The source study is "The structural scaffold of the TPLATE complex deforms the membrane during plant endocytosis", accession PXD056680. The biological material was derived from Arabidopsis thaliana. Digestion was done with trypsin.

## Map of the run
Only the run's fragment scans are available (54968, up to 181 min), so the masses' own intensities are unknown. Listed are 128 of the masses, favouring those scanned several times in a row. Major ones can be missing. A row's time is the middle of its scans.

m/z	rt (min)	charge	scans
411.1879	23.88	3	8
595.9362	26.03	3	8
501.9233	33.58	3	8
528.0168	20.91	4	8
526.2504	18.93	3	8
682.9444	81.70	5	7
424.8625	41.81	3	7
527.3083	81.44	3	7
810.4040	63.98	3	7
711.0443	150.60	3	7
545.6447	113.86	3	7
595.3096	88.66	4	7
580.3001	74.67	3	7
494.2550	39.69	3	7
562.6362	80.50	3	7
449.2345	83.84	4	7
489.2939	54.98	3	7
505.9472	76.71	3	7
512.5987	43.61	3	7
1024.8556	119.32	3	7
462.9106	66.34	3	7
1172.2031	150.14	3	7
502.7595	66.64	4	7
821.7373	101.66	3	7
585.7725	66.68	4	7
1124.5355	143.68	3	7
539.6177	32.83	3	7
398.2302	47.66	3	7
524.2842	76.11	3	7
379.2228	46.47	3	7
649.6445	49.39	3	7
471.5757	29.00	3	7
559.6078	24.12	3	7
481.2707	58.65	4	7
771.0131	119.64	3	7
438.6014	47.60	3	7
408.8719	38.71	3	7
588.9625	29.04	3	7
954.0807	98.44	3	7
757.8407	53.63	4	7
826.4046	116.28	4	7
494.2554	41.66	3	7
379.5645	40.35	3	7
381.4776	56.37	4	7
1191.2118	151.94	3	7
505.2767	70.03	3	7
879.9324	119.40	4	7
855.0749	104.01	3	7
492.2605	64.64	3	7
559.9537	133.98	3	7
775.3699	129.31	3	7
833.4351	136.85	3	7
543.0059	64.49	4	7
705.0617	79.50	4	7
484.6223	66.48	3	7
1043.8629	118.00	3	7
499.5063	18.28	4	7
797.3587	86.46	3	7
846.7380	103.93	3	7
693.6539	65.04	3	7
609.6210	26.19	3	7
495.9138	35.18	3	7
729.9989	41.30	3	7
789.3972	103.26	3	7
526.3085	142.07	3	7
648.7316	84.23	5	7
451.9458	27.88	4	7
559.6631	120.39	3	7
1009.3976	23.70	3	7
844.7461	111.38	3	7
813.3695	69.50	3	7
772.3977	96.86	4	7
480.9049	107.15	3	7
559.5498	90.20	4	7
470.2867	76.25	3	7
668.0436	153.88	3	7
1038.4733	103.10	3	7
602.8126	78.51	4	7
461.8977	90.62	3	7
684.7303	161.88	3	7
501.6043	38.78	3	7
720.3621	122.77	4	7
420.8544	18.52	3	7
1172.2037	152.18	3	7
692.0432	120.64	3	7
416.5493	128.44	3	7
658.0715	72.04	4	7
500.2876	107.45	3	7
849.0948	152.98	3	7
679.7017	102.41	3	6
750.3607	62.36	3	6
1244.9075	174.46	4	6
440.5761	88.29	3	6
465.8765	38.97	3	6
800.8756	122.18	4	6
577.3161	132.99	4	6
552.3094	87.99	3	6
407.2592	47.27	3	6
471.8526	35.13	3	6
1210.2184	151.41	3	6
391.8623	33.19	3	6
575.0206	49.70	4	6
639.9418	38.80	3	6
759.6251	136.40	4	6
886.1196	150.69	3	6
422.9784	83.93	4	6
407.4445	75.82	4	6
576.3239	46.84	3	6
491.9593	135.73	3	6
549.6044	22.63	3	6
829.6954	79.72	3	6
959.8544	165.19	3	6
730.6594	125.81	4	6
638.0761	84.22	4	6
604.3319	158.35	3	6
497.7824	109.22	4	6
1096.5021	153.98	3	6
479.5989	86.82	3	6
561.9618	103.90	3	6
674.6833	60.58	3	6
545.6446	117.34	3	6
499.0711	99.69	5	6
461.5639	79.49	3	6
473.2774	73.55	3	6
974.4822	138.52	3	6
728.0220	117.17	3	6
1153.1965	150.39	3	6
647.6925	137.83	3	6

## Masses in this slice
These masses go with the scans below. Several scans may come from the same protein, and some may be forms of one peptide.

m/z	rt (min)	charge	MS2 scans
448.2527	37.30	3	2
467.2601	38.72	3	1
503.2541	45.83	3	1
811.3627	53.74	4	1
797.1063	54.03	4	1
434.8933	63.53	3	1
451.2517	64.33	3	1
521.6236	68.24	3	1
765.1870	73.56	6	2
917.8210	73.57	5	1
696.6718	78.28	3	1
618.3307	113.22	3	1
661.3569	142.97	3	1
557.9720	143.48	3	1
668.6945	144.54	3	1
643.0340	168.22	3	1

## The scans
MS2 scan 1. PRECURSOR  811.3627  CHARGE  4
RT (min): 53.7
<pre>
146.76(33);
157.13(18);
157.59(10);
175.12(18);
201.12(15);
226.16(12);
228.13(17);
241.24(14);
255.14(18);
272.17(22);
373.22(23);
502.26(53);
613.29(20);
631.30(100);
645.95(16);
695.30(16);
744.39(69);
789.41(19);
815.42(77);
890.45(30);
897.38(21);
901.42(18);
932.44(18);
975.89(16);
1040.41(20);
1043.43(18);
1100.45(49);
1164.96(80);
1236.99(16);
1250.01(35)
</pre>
Ion assignments: 175.12 is y1 +R | 272.17 is y2 +P | 373.22 is y3 +T | 502.26 is y4 +E | 631.30 is y5 +E | 744.39 is y6 +I | 815.42 is y7 +A | 1100.45 is b17++ | 1164.96 is b18++ +E | 1250.01 is b20++ +VA | 255.14 is y2-NH3 | 613.29 is y5-H2O | 201.12 is int(SL)
Shortlist:
1) [Carbamidomethyl]-YSLQEDQHQPQHEDYEDEVAIEETPR (15%)
2) YSLQEDQH[Carbamidomethyl]QPQHEDYEDEVAIEETPR (5%)
3) YSLQEDQHQPQH[Carbamidomethyl]EDYEDEVAIEETPR (5%)
4) none of these (75%)

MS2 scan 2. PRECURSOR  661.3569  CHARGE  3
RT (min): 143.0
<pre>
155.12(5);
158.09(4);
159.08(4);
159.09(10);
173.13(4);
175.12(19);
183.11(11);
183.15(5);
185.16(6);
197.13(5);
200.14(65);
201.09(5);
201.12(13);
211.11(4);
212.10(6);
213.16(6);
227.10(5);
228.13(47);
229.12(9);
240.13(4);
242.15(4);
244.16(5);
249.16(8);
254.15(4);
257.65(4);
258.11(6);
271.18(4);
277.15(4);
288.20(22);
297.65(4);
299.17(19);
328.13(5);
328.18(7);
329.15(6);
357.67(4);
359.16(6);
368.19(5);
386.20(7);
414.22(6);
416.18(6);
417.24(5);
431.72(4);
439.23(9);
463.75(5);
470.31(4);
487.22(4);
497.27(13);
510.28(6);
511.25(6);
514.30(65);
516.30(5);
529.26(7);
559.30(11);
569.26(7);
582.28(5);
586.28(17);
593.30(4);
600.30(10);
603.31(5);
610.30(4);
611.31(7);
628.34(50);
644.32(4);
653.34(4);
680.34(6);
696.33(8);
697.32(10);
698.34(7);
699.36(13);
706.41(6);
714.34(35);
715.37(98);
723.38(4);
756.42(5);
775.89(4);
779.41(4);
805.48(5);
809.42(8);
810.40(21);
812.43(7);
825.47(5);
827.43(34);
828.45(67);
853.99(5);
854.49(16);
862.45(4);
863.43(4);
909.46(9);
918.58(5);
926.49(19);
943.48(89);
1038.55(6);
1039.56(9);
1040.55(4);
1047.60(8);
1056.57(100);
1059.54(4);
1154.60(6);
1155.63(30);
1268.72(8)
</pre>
Ion assignments: 175.12 is y1 +R | 288.20 is y2 +L | 417.24 is y3 +E | 514.30 is y4 +P | 257.65 is y4++ | 628.34 is y5 +N | 715.37 is y6 +S | 828.45 is y7 +L | 943.48 is y8 +D | 1056.57 is y9 +L | 1155.63 is y10 +V | 1268.72 is y11 +L | 228.13 is b2 +NL | 299.17 is b3 +A | 386.20 is b4 +S | 586.28 is b6 +AE | 714.34 is b7 +Q | 827.43 is b8 +L | 926.49 is b9 +V | 1154.60 is b11 +LD | 158.09 is y1-NH3 | 497.27 is y4-NH3 | 611.31 is y5-NH3 | 698.34 is y6-NH3 | 1038.55 is y9-H2O | 211.11 is b2-NH3 | 368.19 is b4-H2O | 439.23 is b5-H2O | 569.26 is b6-NH3 | 696.33 is b7-H2O | 697.32 is b7-NH3 | 809.42 is b8-H2O | 810.40 is b8-NH3 | 909.46 is b9-NH3 | 200.14 is a2 | 271.18 is a3 | 159.08 is int(AS) | 173.13 is int(LS-CO) | 183.11 is int(LS-H2O) | 185.16 is int(LV-CO) | 201.09 is int(AE) | 201.12 is int(LS) | 212.10 is int(NP) | 213.16 is int(LV) | 227.10 is int(PE) | 229.12 is int(LD) | 242.15 is int(QL) | 258.11 is int(EQ) | 328.18 is int(VLD) | 329.15 is int(AEQ) | 359.16 is int(ASAE) | 416.18 is int(SAEQ)
Shortlist:
1) NLASAEQLVLDLSNPELR (99%)

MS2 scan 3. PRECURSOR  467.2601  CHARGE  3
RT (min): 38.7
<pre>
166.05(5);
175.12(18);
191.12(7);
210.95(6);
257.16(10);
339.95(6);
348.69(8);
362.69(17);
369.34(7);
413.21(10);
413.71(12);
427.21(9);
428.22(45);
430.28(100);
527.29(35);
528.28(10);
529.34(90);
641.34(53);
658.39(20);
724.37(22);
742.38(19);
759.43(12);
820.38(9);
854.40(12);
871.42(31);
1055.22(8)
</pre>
Ion assignments: 175.12 is y1 +R | 430.28 is y4 +GVV | 529.34 is y5 +V | 658.39 is y6 +E | 759.43 is y7 +T | 428.22 is b3 +[Carbamidomethyl]-RVD | 527.29 is b4 +V | 641.34 is b5 +N | 742.38 is b6 +T | 871.42 is b7 +E | 257.16 is y2-NH3 | 724.37 is b6-H2O | 362.69 is b6-H2O++ | 854.40 is b7-NH3 | 427.21 is b7-H2O++
Shortlist:
1) [Carbamidomethyl]-RVDVNTEVGVVR (65%)
2) RVD[Carbamidomethyl]VNTEVGVVR (5%)
3) none of these (30%)

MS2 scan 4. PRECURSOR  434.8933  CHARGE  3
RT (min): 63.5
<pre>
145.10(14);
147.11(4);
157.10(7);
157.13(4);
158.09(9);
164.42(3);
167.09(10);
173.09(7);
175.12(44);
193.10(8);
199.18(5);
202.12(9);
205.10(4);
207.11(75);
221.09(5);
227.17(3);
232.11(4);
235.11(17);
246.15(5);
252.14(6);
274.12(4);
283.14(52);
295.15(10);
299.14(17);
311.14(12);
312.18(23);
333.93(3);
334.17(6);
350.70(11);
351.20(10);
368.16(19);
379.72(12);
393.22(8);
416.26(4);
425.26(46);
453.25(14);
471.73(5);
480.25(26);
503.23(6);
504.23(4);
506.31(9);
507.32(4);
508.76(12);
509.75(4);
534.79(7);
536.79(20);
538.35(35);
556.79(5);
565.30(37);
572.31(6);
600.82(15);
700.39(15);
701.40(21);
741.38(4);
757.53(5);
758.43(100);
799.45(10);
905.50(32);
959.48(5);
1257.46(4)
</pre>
Ion assignments: 175.12 is y1 +R | 312.18 is y2 +H | 425.26 is y3 +I | 538.35 is y4 +I | 701.40 is y5 +Y | 351.20 is y5++ | 758.43 is y6 +G | 379.72 is y6++ | 905.50 is y7 +F | 453.25 is y7++ | 534.79 is y8++ +Y | 235.11 is b2 +AY | 158.09 is y1-NH3 | 295.15 is y2-NH3 | 207.11 is a2 | 193.10 is int(GY-CO) | 205.10 is int(FG) | 221.09 is int(GY) | 283.14 is int(YF-CO) | 311.14 is int(YF) | 334.17 is int(GYI) | 368.16 is int(YFG)
Shortlist:
1) AYYFGYIIHR (99%)

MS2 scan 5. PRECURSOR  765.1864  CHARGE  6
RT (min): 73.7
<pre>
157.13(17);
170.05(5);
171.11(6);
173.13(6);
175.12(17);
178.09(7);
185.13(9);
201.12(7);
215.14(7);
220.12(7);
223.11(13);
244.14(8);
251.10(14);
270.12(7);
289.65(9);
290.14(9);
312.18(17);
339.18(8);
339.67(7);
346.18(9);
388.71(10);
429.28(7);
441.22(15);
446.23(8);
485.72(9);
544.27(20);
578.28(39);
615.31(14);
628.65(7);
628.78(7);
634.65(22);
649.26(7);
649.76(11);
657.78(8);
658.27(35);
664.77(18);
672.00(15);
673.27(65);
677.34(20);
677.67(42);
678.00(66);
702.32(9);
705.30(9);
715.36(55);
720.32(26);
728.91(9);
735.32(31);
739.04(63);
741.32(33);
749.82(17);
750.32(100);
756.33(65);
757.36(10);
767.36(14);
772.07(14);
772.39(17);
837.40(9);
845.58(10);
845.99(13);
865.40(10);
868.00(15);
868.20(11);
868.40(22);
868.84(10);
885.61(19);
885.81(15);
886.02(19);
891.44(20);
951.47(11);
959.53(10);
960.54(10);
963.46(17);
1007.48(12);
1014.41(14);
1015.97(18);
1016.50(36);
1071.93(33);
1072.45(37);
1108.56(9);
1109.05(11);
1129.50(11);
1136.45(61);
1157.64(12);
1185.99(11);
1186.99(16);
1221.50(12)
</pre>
Ion assignments: 175.12 is y1 +R | 312.18 is y2 +H | 441.22 is y3 +E | 578.28 is y4 +H | 289.65 is y4++ | 677.34 is y5 +V | 339.18 is y5++ | 388.71 is y6++ +V | 891.44 is y7 +D | 446.23 is y7++ | 951.47 is y16++ | 634.65 is y16+++ | 677.67 is y17+++ +E | 715.36 is y18+++ +I | 739.04 is y19+++ +A | 772.07 is y20+++ +V | 251.10 is b2 +YS | 1129.50 is b9 | 1014.41 is b16++ | 1071.93 is b17++ +D | 1136.45 is b18++ +E | 1185.99 is b19++ +V | 1221.50 is b20++ +A | 1007.48 is y17-NH3++ | 346.18 is b3-H2O | 223.11 is a2 | 678.00 is y17+++ iso1
Shortlist:
1) YSLQEDQHQPQHEDYEDEVAIEETPREEVAVDVVHEHR at M+1 (90%)

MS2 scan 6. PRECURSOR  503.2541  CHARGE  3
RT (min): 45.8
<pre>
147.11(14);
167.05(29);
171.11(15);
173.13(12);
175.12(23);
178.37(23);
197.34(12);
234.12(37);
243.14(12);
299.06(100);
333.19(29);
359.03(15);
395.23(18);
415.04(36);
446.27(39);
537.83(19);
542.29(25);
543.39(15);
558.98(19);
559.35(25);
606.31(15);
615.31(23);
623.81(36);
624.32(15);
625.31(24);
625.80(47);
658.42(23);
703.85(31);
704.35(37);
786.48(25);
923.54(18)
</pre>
Ion assignments: 175.12 is y1 +R | 333.19 is y3 +AS | 446.27 is y4 +L | 559.35 is y5 +I | 658.42 is y6 +V | 786.48 is y7 +Q | 923.54 is y8 +H | 542.29 is y9++ +C[Carbamidomethyl] | 615.31 is y10-NH3++ | 234.12 is a2
Shortlist:
1) NFYC[Carbamidomethyl]HQVILASR (99%)

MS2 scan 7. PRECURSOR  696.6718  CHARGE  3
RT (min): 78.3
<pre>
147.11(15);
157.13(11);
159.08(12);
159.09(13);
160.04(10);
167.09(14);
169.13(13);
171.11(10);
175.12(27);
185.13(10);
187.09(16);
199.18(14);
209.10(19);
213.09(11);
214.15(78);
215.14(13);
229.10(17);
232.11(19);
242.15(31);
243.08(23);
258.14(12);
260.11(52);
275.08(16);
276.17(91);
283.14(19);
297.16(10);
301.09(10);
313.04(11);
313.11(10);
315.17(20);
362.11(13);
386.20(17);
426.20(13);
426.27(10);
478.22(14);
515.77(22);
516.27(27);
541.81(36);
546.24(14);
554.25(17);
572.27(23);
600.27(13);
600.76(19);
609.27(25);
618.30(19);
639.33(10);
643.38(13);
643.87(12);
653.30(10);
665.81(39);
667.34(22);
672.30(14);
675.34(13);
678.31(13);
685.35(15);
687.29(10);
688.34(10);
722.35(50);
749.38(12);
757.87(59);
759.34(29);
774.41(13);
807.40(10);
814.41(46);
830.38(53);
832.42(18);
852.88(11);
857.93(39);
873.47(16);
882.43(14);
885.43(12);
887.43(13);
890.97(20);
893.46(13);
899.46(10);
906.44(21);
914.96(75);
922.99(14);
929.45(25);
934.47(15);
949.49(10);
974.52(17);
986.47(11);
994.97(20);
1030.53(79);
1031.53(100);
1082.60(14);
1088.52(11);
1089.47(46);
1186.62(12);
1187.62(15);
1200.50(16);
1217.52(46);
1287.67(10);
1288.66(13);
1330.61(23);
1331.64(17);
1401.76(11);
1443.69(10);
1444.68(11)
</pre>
Ion assignments: 175.12 is y1 +R | 276.17 is y2 +T | 478.22 is y4 +SD | 672.30 is y5 +H[Carbamidomethyl] | 759.34 is y6 +S | 830.38 is y7 +A | 929.45 is y8 +V | 1089.47 is y9 +C[Carbamidomethyl] | 1217.52 is y10 +Q | 609.27 is y10++ | 1330.61 is y11 +L | 665.81 is y11++ | 1443.69 is y12 +L | 722.35 is y12++ | 757.87 is y13++ +A | 814.41 is y14++ +L | 857.93 is y15++ +S | 914.96 is y16++ +N | 994.97 is y17++ +C[Carbamidomethyl] | 260.11 is b2 +VC[Carbamidomethyl] | 1200.50 is y10-NH3 | 600.27 is y10-H2O++ | 600.76 is y10-NH3++ | 906.44 is y16-NH3++ | 232.11 is a2 | 157.13 is int(LA-CO) | 159.08 is int(AS) | 171.11 is int(VA) | 185.13 is int(LA) | 214.15 is int(LQ-CO) | 242.15 is int(LQ) | 258.14 is int(VAS) | 275.08 is int(C[Carbamidomethyl]N) | 297.16 is int(NSL-H2O) | 315.17 is int(NSL) | 362.11 is int(C[Carbamidomethyl]NS) | 386.20 is int(NSLA)
Shortlist:
1) VC[Carbamidomethyl]NSLALLQC[Carbamidomethyl]VASH[Carbamidomethyl]SDTR (90%)

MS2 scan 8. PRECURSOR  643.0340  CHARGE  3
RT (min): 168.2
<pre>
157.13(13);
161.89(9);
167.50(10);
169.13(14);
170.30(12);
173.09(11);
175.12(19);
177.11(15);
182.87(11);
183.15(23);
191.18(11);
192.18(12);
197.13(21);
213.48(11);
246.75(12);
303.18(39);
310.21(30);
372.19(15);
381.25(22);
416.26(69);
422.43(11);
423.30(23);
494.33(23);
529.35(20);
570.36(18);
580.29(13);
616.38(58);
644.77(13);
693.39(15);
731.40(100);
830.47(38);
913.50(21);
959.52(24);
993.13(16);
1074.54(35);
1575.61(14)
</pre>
Ion assignments: 175.12 is y1 +R | 303.18 is y3 +GA | 416.26 is y4 +L | 529.35 is y5 +L | 616.38 is y6 +S | 731.40 is y7 +D | 830.47 is y8 +V | 959.52 is y9 +E | 1074.54 is y10 +D | 381.25 is b4 | 494.33 is b5 +I | 157.13 is a2 | 169.13 is int(PV-CO) | 197.13 is int(PV) | 310.21 is int(PVI) | 423.30 is int(PVII) | 570.36 is int(PVIIF)
Shortlist:
1) LAPVIIFVDEVDSLLGAR (99%)

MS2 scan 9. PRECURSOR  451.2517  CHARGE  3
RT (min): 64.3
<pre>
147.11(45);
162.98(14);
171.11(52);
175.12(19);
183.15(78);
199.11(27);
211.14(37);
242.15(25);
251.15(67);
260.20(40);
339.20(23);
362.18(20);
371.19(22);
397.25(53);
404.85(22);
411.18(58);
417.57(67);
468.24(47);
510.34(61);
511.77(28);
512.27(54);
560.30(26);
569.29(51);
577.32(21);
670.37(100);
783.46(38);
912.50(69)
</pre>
Ion assignments: 147.11 is y1 +K | 260.20 is y2 +I | 397.25 is y3 +H | 510.34 is y4 +L | 670.37 is y5 +C[Carbamidomethyl] | 783.46 is y6 +L | 912.50 is y7 +E | 577.32 is y9++ +LQ | 417.57 is y10+++ +P | 199.11 is b2 +TP | 569.29 is b5 +LQE | 511.77 is y8-H2O++ | 512.27 is y8-NH3++ | 171.11 is a2 | 183.15 is int(PL-CO) | 211.14 is int(PL) | 242.15 is int(LQ) | 251.15 is int(LH) | 339.20 is int(PLQ) | 371.19 is int(LQE) | 411.18 is int(C[Carbamidomethyl]LH) | 468.24 is int(PLQE)
Shortlist:
1) TPLQELC[Carbamidomethyl]LHIK (99%)

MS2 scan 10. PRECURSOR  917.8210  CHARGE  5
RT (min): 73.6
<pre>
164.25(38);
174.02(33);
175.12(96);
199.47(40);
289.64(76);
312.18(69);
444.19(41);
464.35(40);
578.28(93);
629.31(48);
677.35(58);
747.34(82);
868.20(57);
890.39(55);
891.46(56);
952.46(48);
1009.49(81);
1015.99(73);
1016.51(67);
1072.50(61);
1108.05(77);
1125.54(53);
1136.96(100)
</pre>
Ion assignments: 175.12 is y1 +R | 312.18 is y2 +H | 578.28 is y4 +HE | 289.64 is y4++ | 677.35 is y5 +V | 1015.99 is y17++ | 1108.05 is y19++ +AI
Shortlist:
1) YSLQEDQHQPQHEDYEDEVAIEETPREEVAVDVVHEHR (60%)
2) none of these (40%)

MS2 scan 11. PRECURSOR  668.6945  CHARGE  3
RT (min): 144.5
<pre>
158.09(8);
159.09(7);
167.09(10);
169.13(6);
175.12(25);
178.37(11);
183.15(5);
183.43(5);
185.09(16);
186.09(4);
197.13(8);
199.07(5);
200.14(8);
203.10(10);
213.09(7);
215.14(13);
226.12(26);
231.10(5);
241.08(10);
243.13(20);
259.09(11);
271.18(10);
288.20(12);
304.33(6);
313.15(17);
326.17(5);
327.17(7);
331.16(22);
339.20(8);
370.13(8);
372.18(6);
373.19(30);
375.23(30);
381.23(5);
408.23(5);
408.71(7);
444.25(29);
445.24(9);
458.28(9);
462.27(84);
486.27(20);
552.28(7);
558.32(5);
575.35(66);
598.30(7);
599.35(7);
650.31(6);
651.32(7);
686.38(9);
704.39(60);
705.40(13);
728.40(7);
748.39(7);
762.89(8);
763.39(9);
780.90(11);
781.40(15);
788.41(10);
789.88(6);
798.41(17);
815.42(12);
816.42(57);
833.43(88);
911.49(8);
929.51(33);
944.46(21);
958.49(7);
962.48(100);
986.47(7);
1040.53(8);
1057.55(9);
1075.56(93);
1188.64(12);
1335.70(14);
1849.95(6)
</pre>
Ion assignments: 175.12 is y1 +R | 288.20 is y2 +L | 375.23 is y3 +S | 462.27 is y4 +S | 575.35 is y5 +I | 704.39 is y6 +E | 833.43 is y7 +E | 962.48 is y8 +E | 1075.56 is y9 +L | 1188.64 is y10 +I | 1335.70 is y11 +F | 203.10 is b2 +TT | 331.16 is b3 +Q | 444.25 is b4 +L | 816.42 is b7 +PQF | 929.51 is b8 +I | 158.09 is y1-NH3 | 271.18 is y2-NH3 | 445.24 is y4-NH3 | 686.38 is y6-H2O | 815.42 is y7-H2O | 944.46 is y8-H2O | 1057.55 is y9-H2O | 185.09 is b2-H2O | 313.15 is b3-H2O | 798.41 is b7-H2O | 911.49 is b8-H2O | 215.14 is int(LE-CO) | 226.12 is int(PQ) | 231.10 is int(EE-CO) | 241.08 is int(EE-H2O) | 243.13 is int(LE) | 259.09 is int(EE) | 339.20 is int(QLP) | 372.18 is int(LEE) | 373.19 is int(PQF) | 486.27 is int(LPQF) | 599.35 is int(PQFIL) | 728.40 is int(PQFILE)
Shortlist:
1) TTQLPQFILEEEISSLR (99%)

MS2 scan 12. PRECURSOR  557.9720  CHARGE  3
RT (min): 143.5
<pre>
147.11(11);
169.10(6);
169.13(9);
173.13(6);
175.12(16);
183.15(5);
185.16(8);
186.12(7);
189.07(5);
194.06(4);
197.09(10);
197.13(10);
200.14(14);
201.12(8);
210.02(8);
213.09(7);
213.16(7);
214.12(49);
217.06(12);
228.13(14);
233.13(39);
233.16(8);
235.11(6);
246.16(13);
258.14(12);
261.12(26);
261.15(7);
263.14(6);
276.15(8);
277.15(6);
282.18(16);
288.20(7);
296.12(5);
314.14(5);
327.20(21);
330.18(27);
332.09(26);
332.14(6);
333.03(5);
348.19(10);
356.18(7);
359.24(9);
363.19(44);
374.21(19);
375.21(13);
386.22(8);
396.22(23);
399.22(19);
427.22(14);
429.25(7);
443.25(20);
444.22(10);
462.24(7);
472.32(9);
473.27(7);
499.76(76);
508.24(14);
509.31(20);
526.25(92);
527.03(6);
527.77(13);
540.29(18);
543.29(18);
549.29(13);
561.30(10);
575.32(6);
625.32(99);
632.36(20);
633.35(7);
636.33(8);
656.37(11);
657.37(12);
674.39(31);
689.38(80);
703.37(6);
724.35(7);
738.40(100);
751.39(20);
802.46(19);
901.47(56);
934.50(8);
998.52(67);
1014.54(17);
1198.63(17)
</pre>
Ion assignments: 147.11 is y1 +K | 276.15 is y2 +E | 363.19 is y3 +S | 526.25 is y4 +Y | 625.32 is y5 +V | 738.40 is y6 +L | 901.47 is y7 +Y | 998.52 is y8 +P | 499.76 is y8++ | 1198.63 is y10 +SL | 214.12 is b2 +VN | 327.20 is b3 +L | 561.30 is b5 +FS | 674.39 is b6 +L | 934.50 is b8 +PY | 258.14 is y2-H2O | 508.24 is y4-H2O | 197.09 is b2-NH3 | 543.29 is b5-H2O | 656.37 is b6-H2O | 186.12 is a2 | 173.13 is int(SL-CO) | 185.16 is int(LV-CO) | 200.14 is int(NL-CO) | 201.12 is int(SL) | 213.16 is int(LV) | 228.13 is int(NL) | 233.13 is int(PY-CO) | 235.11 is int(FS) | 261.12 is int(PY) | 263.14 is int(VY) | 277.15 is int(YL) | 330.18 is int(LFS-H2O) | 348.19 is int(LFS) | 374.21 is int(LPY) | 462.24 is int(NLFS) | 473.27 is int(PYLV) | 636.33 is int(PYLVY)
Shortlist:
1) VNLFSLPYLVYSEK (99%)

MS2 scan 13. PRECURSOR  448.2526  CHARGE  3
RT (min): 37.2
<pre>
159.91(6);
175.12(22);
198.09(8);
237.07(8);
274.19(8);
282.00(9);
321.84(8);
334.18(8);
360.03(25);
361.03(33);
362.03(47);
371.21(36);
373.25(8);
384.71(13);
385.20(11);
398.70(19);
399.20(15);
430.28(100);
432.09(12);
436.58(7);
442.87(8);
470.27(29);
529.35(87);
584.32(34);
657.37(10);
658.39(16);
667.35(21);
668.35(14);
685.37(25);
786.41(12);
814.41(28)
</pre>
Ion assignments: 175.12 is y1 +R | 274.19 is y2 +V | 373.25 is y3 +V | 430.28 is y4 +G | 529.35 is y5 +V | 658.39 is y6 +E | 371.21 is b3 +RVD | 470.27 is b4 +V | 584.32 is b5 +N | 685.37 is b6 +T | 814.41 is b7 +E | 667.35 is b6-H2O | 334.18 is b6-H2O++ | 398.70 is b7-H2O++ | 399.20 is b7-NH3++ | 657.37 is a6
Shortlist:
1) RVDVNTEVGVVR (99%)

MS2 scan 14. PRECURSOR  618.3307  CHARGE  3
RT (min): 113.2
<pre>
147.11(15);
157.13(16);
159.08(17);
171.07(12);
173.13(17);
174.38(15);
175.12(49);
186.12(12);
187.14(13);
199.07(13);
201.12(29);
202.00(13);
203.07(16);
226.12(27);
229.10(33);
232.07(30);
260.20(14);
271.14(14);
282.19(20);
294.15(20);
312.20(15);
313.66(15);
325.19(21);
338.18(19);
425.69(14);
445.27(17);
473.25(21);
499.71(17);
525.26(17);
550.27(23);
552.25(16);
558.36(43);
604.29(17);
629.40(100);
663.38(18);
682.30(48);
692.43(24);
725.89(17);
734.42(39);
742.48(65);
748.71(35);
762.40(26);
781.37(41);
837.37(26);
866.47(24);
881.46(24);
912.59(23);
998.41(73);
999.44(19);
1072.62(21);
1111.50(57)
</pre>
Ion assignments: 147.11 is y1 +K | 260.20 is y2 +L | 445.27 is y4 +AN | 558.36 is y5 +I | 629.40 is y6 +A | 742.48 is y7 +I | 912.59 is y9 +GL | 1072.62 is y10 +C[Carbamidomethyl] | 294.15 is b2 +VH[Carbamidomethyl] | 682.30 is b5 +VC[Carbamidomethyl]E | 781.37 is b6 +V | 998.41 is b8 +C[Carbamidomethyl]G | 499.71 is b8++ | 1111.50 is b9 +L
Shortlist:
1) VH[Carbamidomethyl]VC[Carbamidomethyl]EVC[Carbamidomethyl]GLIAIANLK (45%)
2) [Carbamidomethyl]-VHVC[Carbamidomethyl]EVC[Carbamidomethyl]GLIAIANLK (30%)
3) none of these (25%)

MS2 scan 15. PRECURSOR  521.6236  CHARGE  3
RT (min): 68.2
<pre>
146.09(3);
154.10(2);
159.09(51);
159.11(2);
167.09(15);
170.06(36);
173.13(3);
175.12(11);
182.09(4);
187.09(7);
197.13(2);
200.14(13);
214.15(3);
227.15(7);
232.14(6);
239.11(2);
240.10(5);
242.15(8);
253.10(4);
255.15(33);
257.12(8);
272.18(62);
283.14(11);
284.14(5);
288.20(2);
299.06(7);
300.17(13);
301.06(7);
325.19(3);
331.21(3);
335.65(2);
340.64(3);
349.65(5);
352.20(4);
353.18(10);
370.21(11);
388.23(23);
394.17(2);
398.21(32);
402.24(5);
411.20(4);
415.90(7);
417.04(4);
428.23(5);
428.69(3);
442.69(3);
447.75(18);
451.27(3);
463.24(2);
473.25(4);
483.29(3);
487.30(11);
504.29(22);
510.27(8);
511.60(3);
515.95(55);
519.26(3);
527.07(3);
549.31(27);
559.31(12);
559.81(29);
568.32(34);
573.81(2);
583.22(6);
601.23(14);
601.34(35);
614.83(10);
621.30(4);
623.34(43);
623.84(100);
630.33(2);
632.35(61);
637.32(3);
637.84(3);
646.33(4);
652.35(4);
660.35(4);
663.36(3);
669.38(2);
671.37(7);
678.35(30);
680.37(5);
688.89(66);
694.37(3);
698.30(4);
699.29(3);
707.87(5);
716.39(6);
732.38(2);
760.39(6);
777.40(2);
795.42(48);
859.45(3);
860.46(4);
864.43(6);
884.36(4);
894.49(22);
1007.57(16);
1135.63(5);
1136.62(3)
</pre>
Ion assignments: 175.12 is y1 +R | 232.14 is y2 +G | 331.21 is y3 +V | 388.23 is y4 +G | 487.30 is y5 +V | 601.34 is y6 +N | 795.42 is y7 +H[Carbamidomethyl] | 398.21 is y7++ | 894.49 is y8 +V | 447.75 is y8++ | 1007.57 is y9 +L | 504.29 is y9++ | 1135.63 is y10 +Q | 568.32 is y10++ | 632.35 is y11++ +Q | 688.89 is y12++ +L | 300.17 is b2 +WL | 428.23 is b3 +Q | 559.81 is y10-NH3++ | 623.84 is y11-NH3++ | 680.37 is y12-NH3++ | 411.20 is b3-NH3 | 473.25 is b7-NH3++ | 272.18 is a2 | 515.95 is parent-NH3+++ | 214.15 is int(LQ-CO) | 242.15 is int(LQ) | 257.12 is int(QQ) | 370.21 is int(LQQ) | 483.29 is int(LQQL) | 159.09 is Imm-W
Shortlist:
1) WLQQLVH[Carbamidomethyl]NVGVGR (90%)

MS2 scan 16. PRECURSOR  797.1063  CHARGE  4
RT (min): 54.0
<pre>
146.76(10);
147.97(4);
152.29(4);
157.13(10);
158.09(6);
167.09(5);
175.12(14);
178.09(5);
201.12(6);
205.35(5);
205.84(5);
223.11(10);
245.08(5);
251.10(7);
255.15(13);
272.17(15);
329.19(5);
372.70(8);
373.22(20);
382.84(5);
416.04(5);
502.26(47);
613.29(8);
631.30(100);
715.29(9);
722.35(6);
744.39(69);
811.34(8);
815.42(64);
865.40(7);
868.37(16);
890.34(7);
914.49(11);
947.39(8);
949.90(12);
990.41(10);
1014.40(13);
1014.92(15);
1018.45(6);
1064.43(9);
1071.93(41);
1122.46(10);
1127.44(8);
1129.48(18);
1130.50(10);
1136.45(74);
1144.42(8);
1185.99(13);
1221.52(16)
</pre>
Ion assignments: 175.12 is y1 +R | 272.17 is y2 +P | 373.22 is y3 +T | 502.26 is y4 +E | 631.30 is y5 +E | 744.39 is y6 +I | 372.70 is y6++ | 815.42 is y7 +A | 914.49 is y8 +V | 251.10 is b2 +YS | 1129.48 is b9 | 868.37 is b14++ | 949.90 is b15++ +Y | 1071.93 is b17++ +ED | 1136.45 is b18++ +E | 1185.99 is b19++ +V | 1221.52 is b20++ +A | 158.09 is y1-NH3 | 255.15 is y2-NH3 | 613.29 is y5-H2O | 1127.44 is b18-H2O++ | 223.11 is a2 | 201.12 is int(SL) | 245.08 is int(ED)
Shortlist:
1) YSLQEDQHQPQHEDYEDEVAIEETPR (99%)

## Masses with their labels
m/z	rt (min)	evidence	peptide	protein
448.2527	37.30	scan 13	RVDVNTEVGVVR	NRPB2
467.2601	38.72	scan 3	[Carbamidomethyl]-RVDVNTEVGVVR (uncertain)	NRPB2, if the peptide is right
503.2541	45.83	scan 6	NFYC[Carbamidomethyl]HQVILASR	At2g04740
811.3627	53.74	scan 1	[Carbamidomethyl]-YSLQEDQHQPQHEDYEDEVAIEETPR (only a guess)	Nuclear transport factor 2 (NTF2) family protein with RNA binding (RRM-RBD-RNP motifs) domain-containing protein (A0A178UEZ1), if the peptide is right
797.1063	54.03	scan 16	YSLQEDQHQPQHEDYEDEVAIEETPR	Nuclear transport factor 2 (NTF2) family protein with RNA binding (RRM-RBD-RNP motifs) domain-containing protein (A0A178UEZ1)
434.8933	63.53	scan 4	AYYFGYIIHR	NRPB2
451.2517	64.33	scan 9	TPLQELC[Carbamidomethyl]LHIK	At2g35920
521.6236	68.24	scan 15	WLQQLVH[Carbamidomethyl]NVGVGR	Cell differentiation protein RCD1 homolog (A0A384KHS9)
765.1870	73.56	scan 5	YSLQEDQHQPQHEDYEDEVAIEETPREEVAVDVVHEHR at M+1	Nuclear transport factor 2 (NTF2) family protein with RNA binding (RRM-RBD-RNP motifs) domain-containing protein (A0A178UEZ1)
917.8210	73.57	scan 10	YSLQEDQHQPQHEDYEDEVAIEETPREEVAVDVVHEHR (uncertain)	Nuclear transport factor 2 (NTF2) family protein with RNA binding (RRM-RBD-RNP motifs) domain-containing protein (A0A178UEZ1), if the peptide is right
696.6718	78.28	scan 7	VC[Carbamidomethyl]NSLALLQC[Carbamidomethyl]VASH[Carbamidomethyl]SDTR	Cell differentiation protein RCD1 homolog (A0A384KHS9)
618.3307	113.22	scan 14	VH[Carbamidomethyl]VC[Carbamidomethyl]EVC[Carbamidomethyl]GLIAIANLK (only a guess)	NRPB2, if the peptide is right
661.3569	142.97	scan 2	NLASAEQLVLDLSNPELR	Cell differentiation protein RCD1 homolog (A0A384KHS9)
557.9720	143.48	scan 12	VNLFSLPYLVYSEK	At2g35920
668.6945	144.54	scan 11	TTQLPQFILEEEISSLR	At2g35920
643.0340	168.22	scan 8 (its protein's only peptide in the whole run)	LAPVIIFVDEVDSLLGAR	P-loop containing nucleoside triphosphate hydrolases superfamily protein (F4JCC9) (rests on one peptide)

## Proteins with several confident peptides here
- Scans 2, 7 and 15: 3 peptides of Cell differentiation protein RCD1 homolog (At3g20800, A0A384KHS9). These scans cover residues 34-51, 106-123 and 291-303 of its 316 residues.
- Scans 4 and 13: 2 peptides of DNA-directed RNA polymerase II subunit 2 (NRPB2, P38420). These scans cover residues 367-376 and 597-608 of its 1188 residues. Scans 3 and 14 may belong here too.
- Scans 5 and 16: 2 peptides of Nuclear transport factor 2 (NTF2) family protein with RNA binding (RRM-RBD-RNP motifs) domain-containing protein (AXX17_At5g42060, A0A178UEZ1). These scans cover residues 185-222 of its 450 residues. Scans 1 and 10 may belong here too.
- Scans 9, 11 and 12: 3 peptides of DExH-box ATP-dependent RNA helicase DExH1 (At2g35920, F4ILR7). These scans cover residues 258-274, 650-660 and 886-899 of its 995 residues.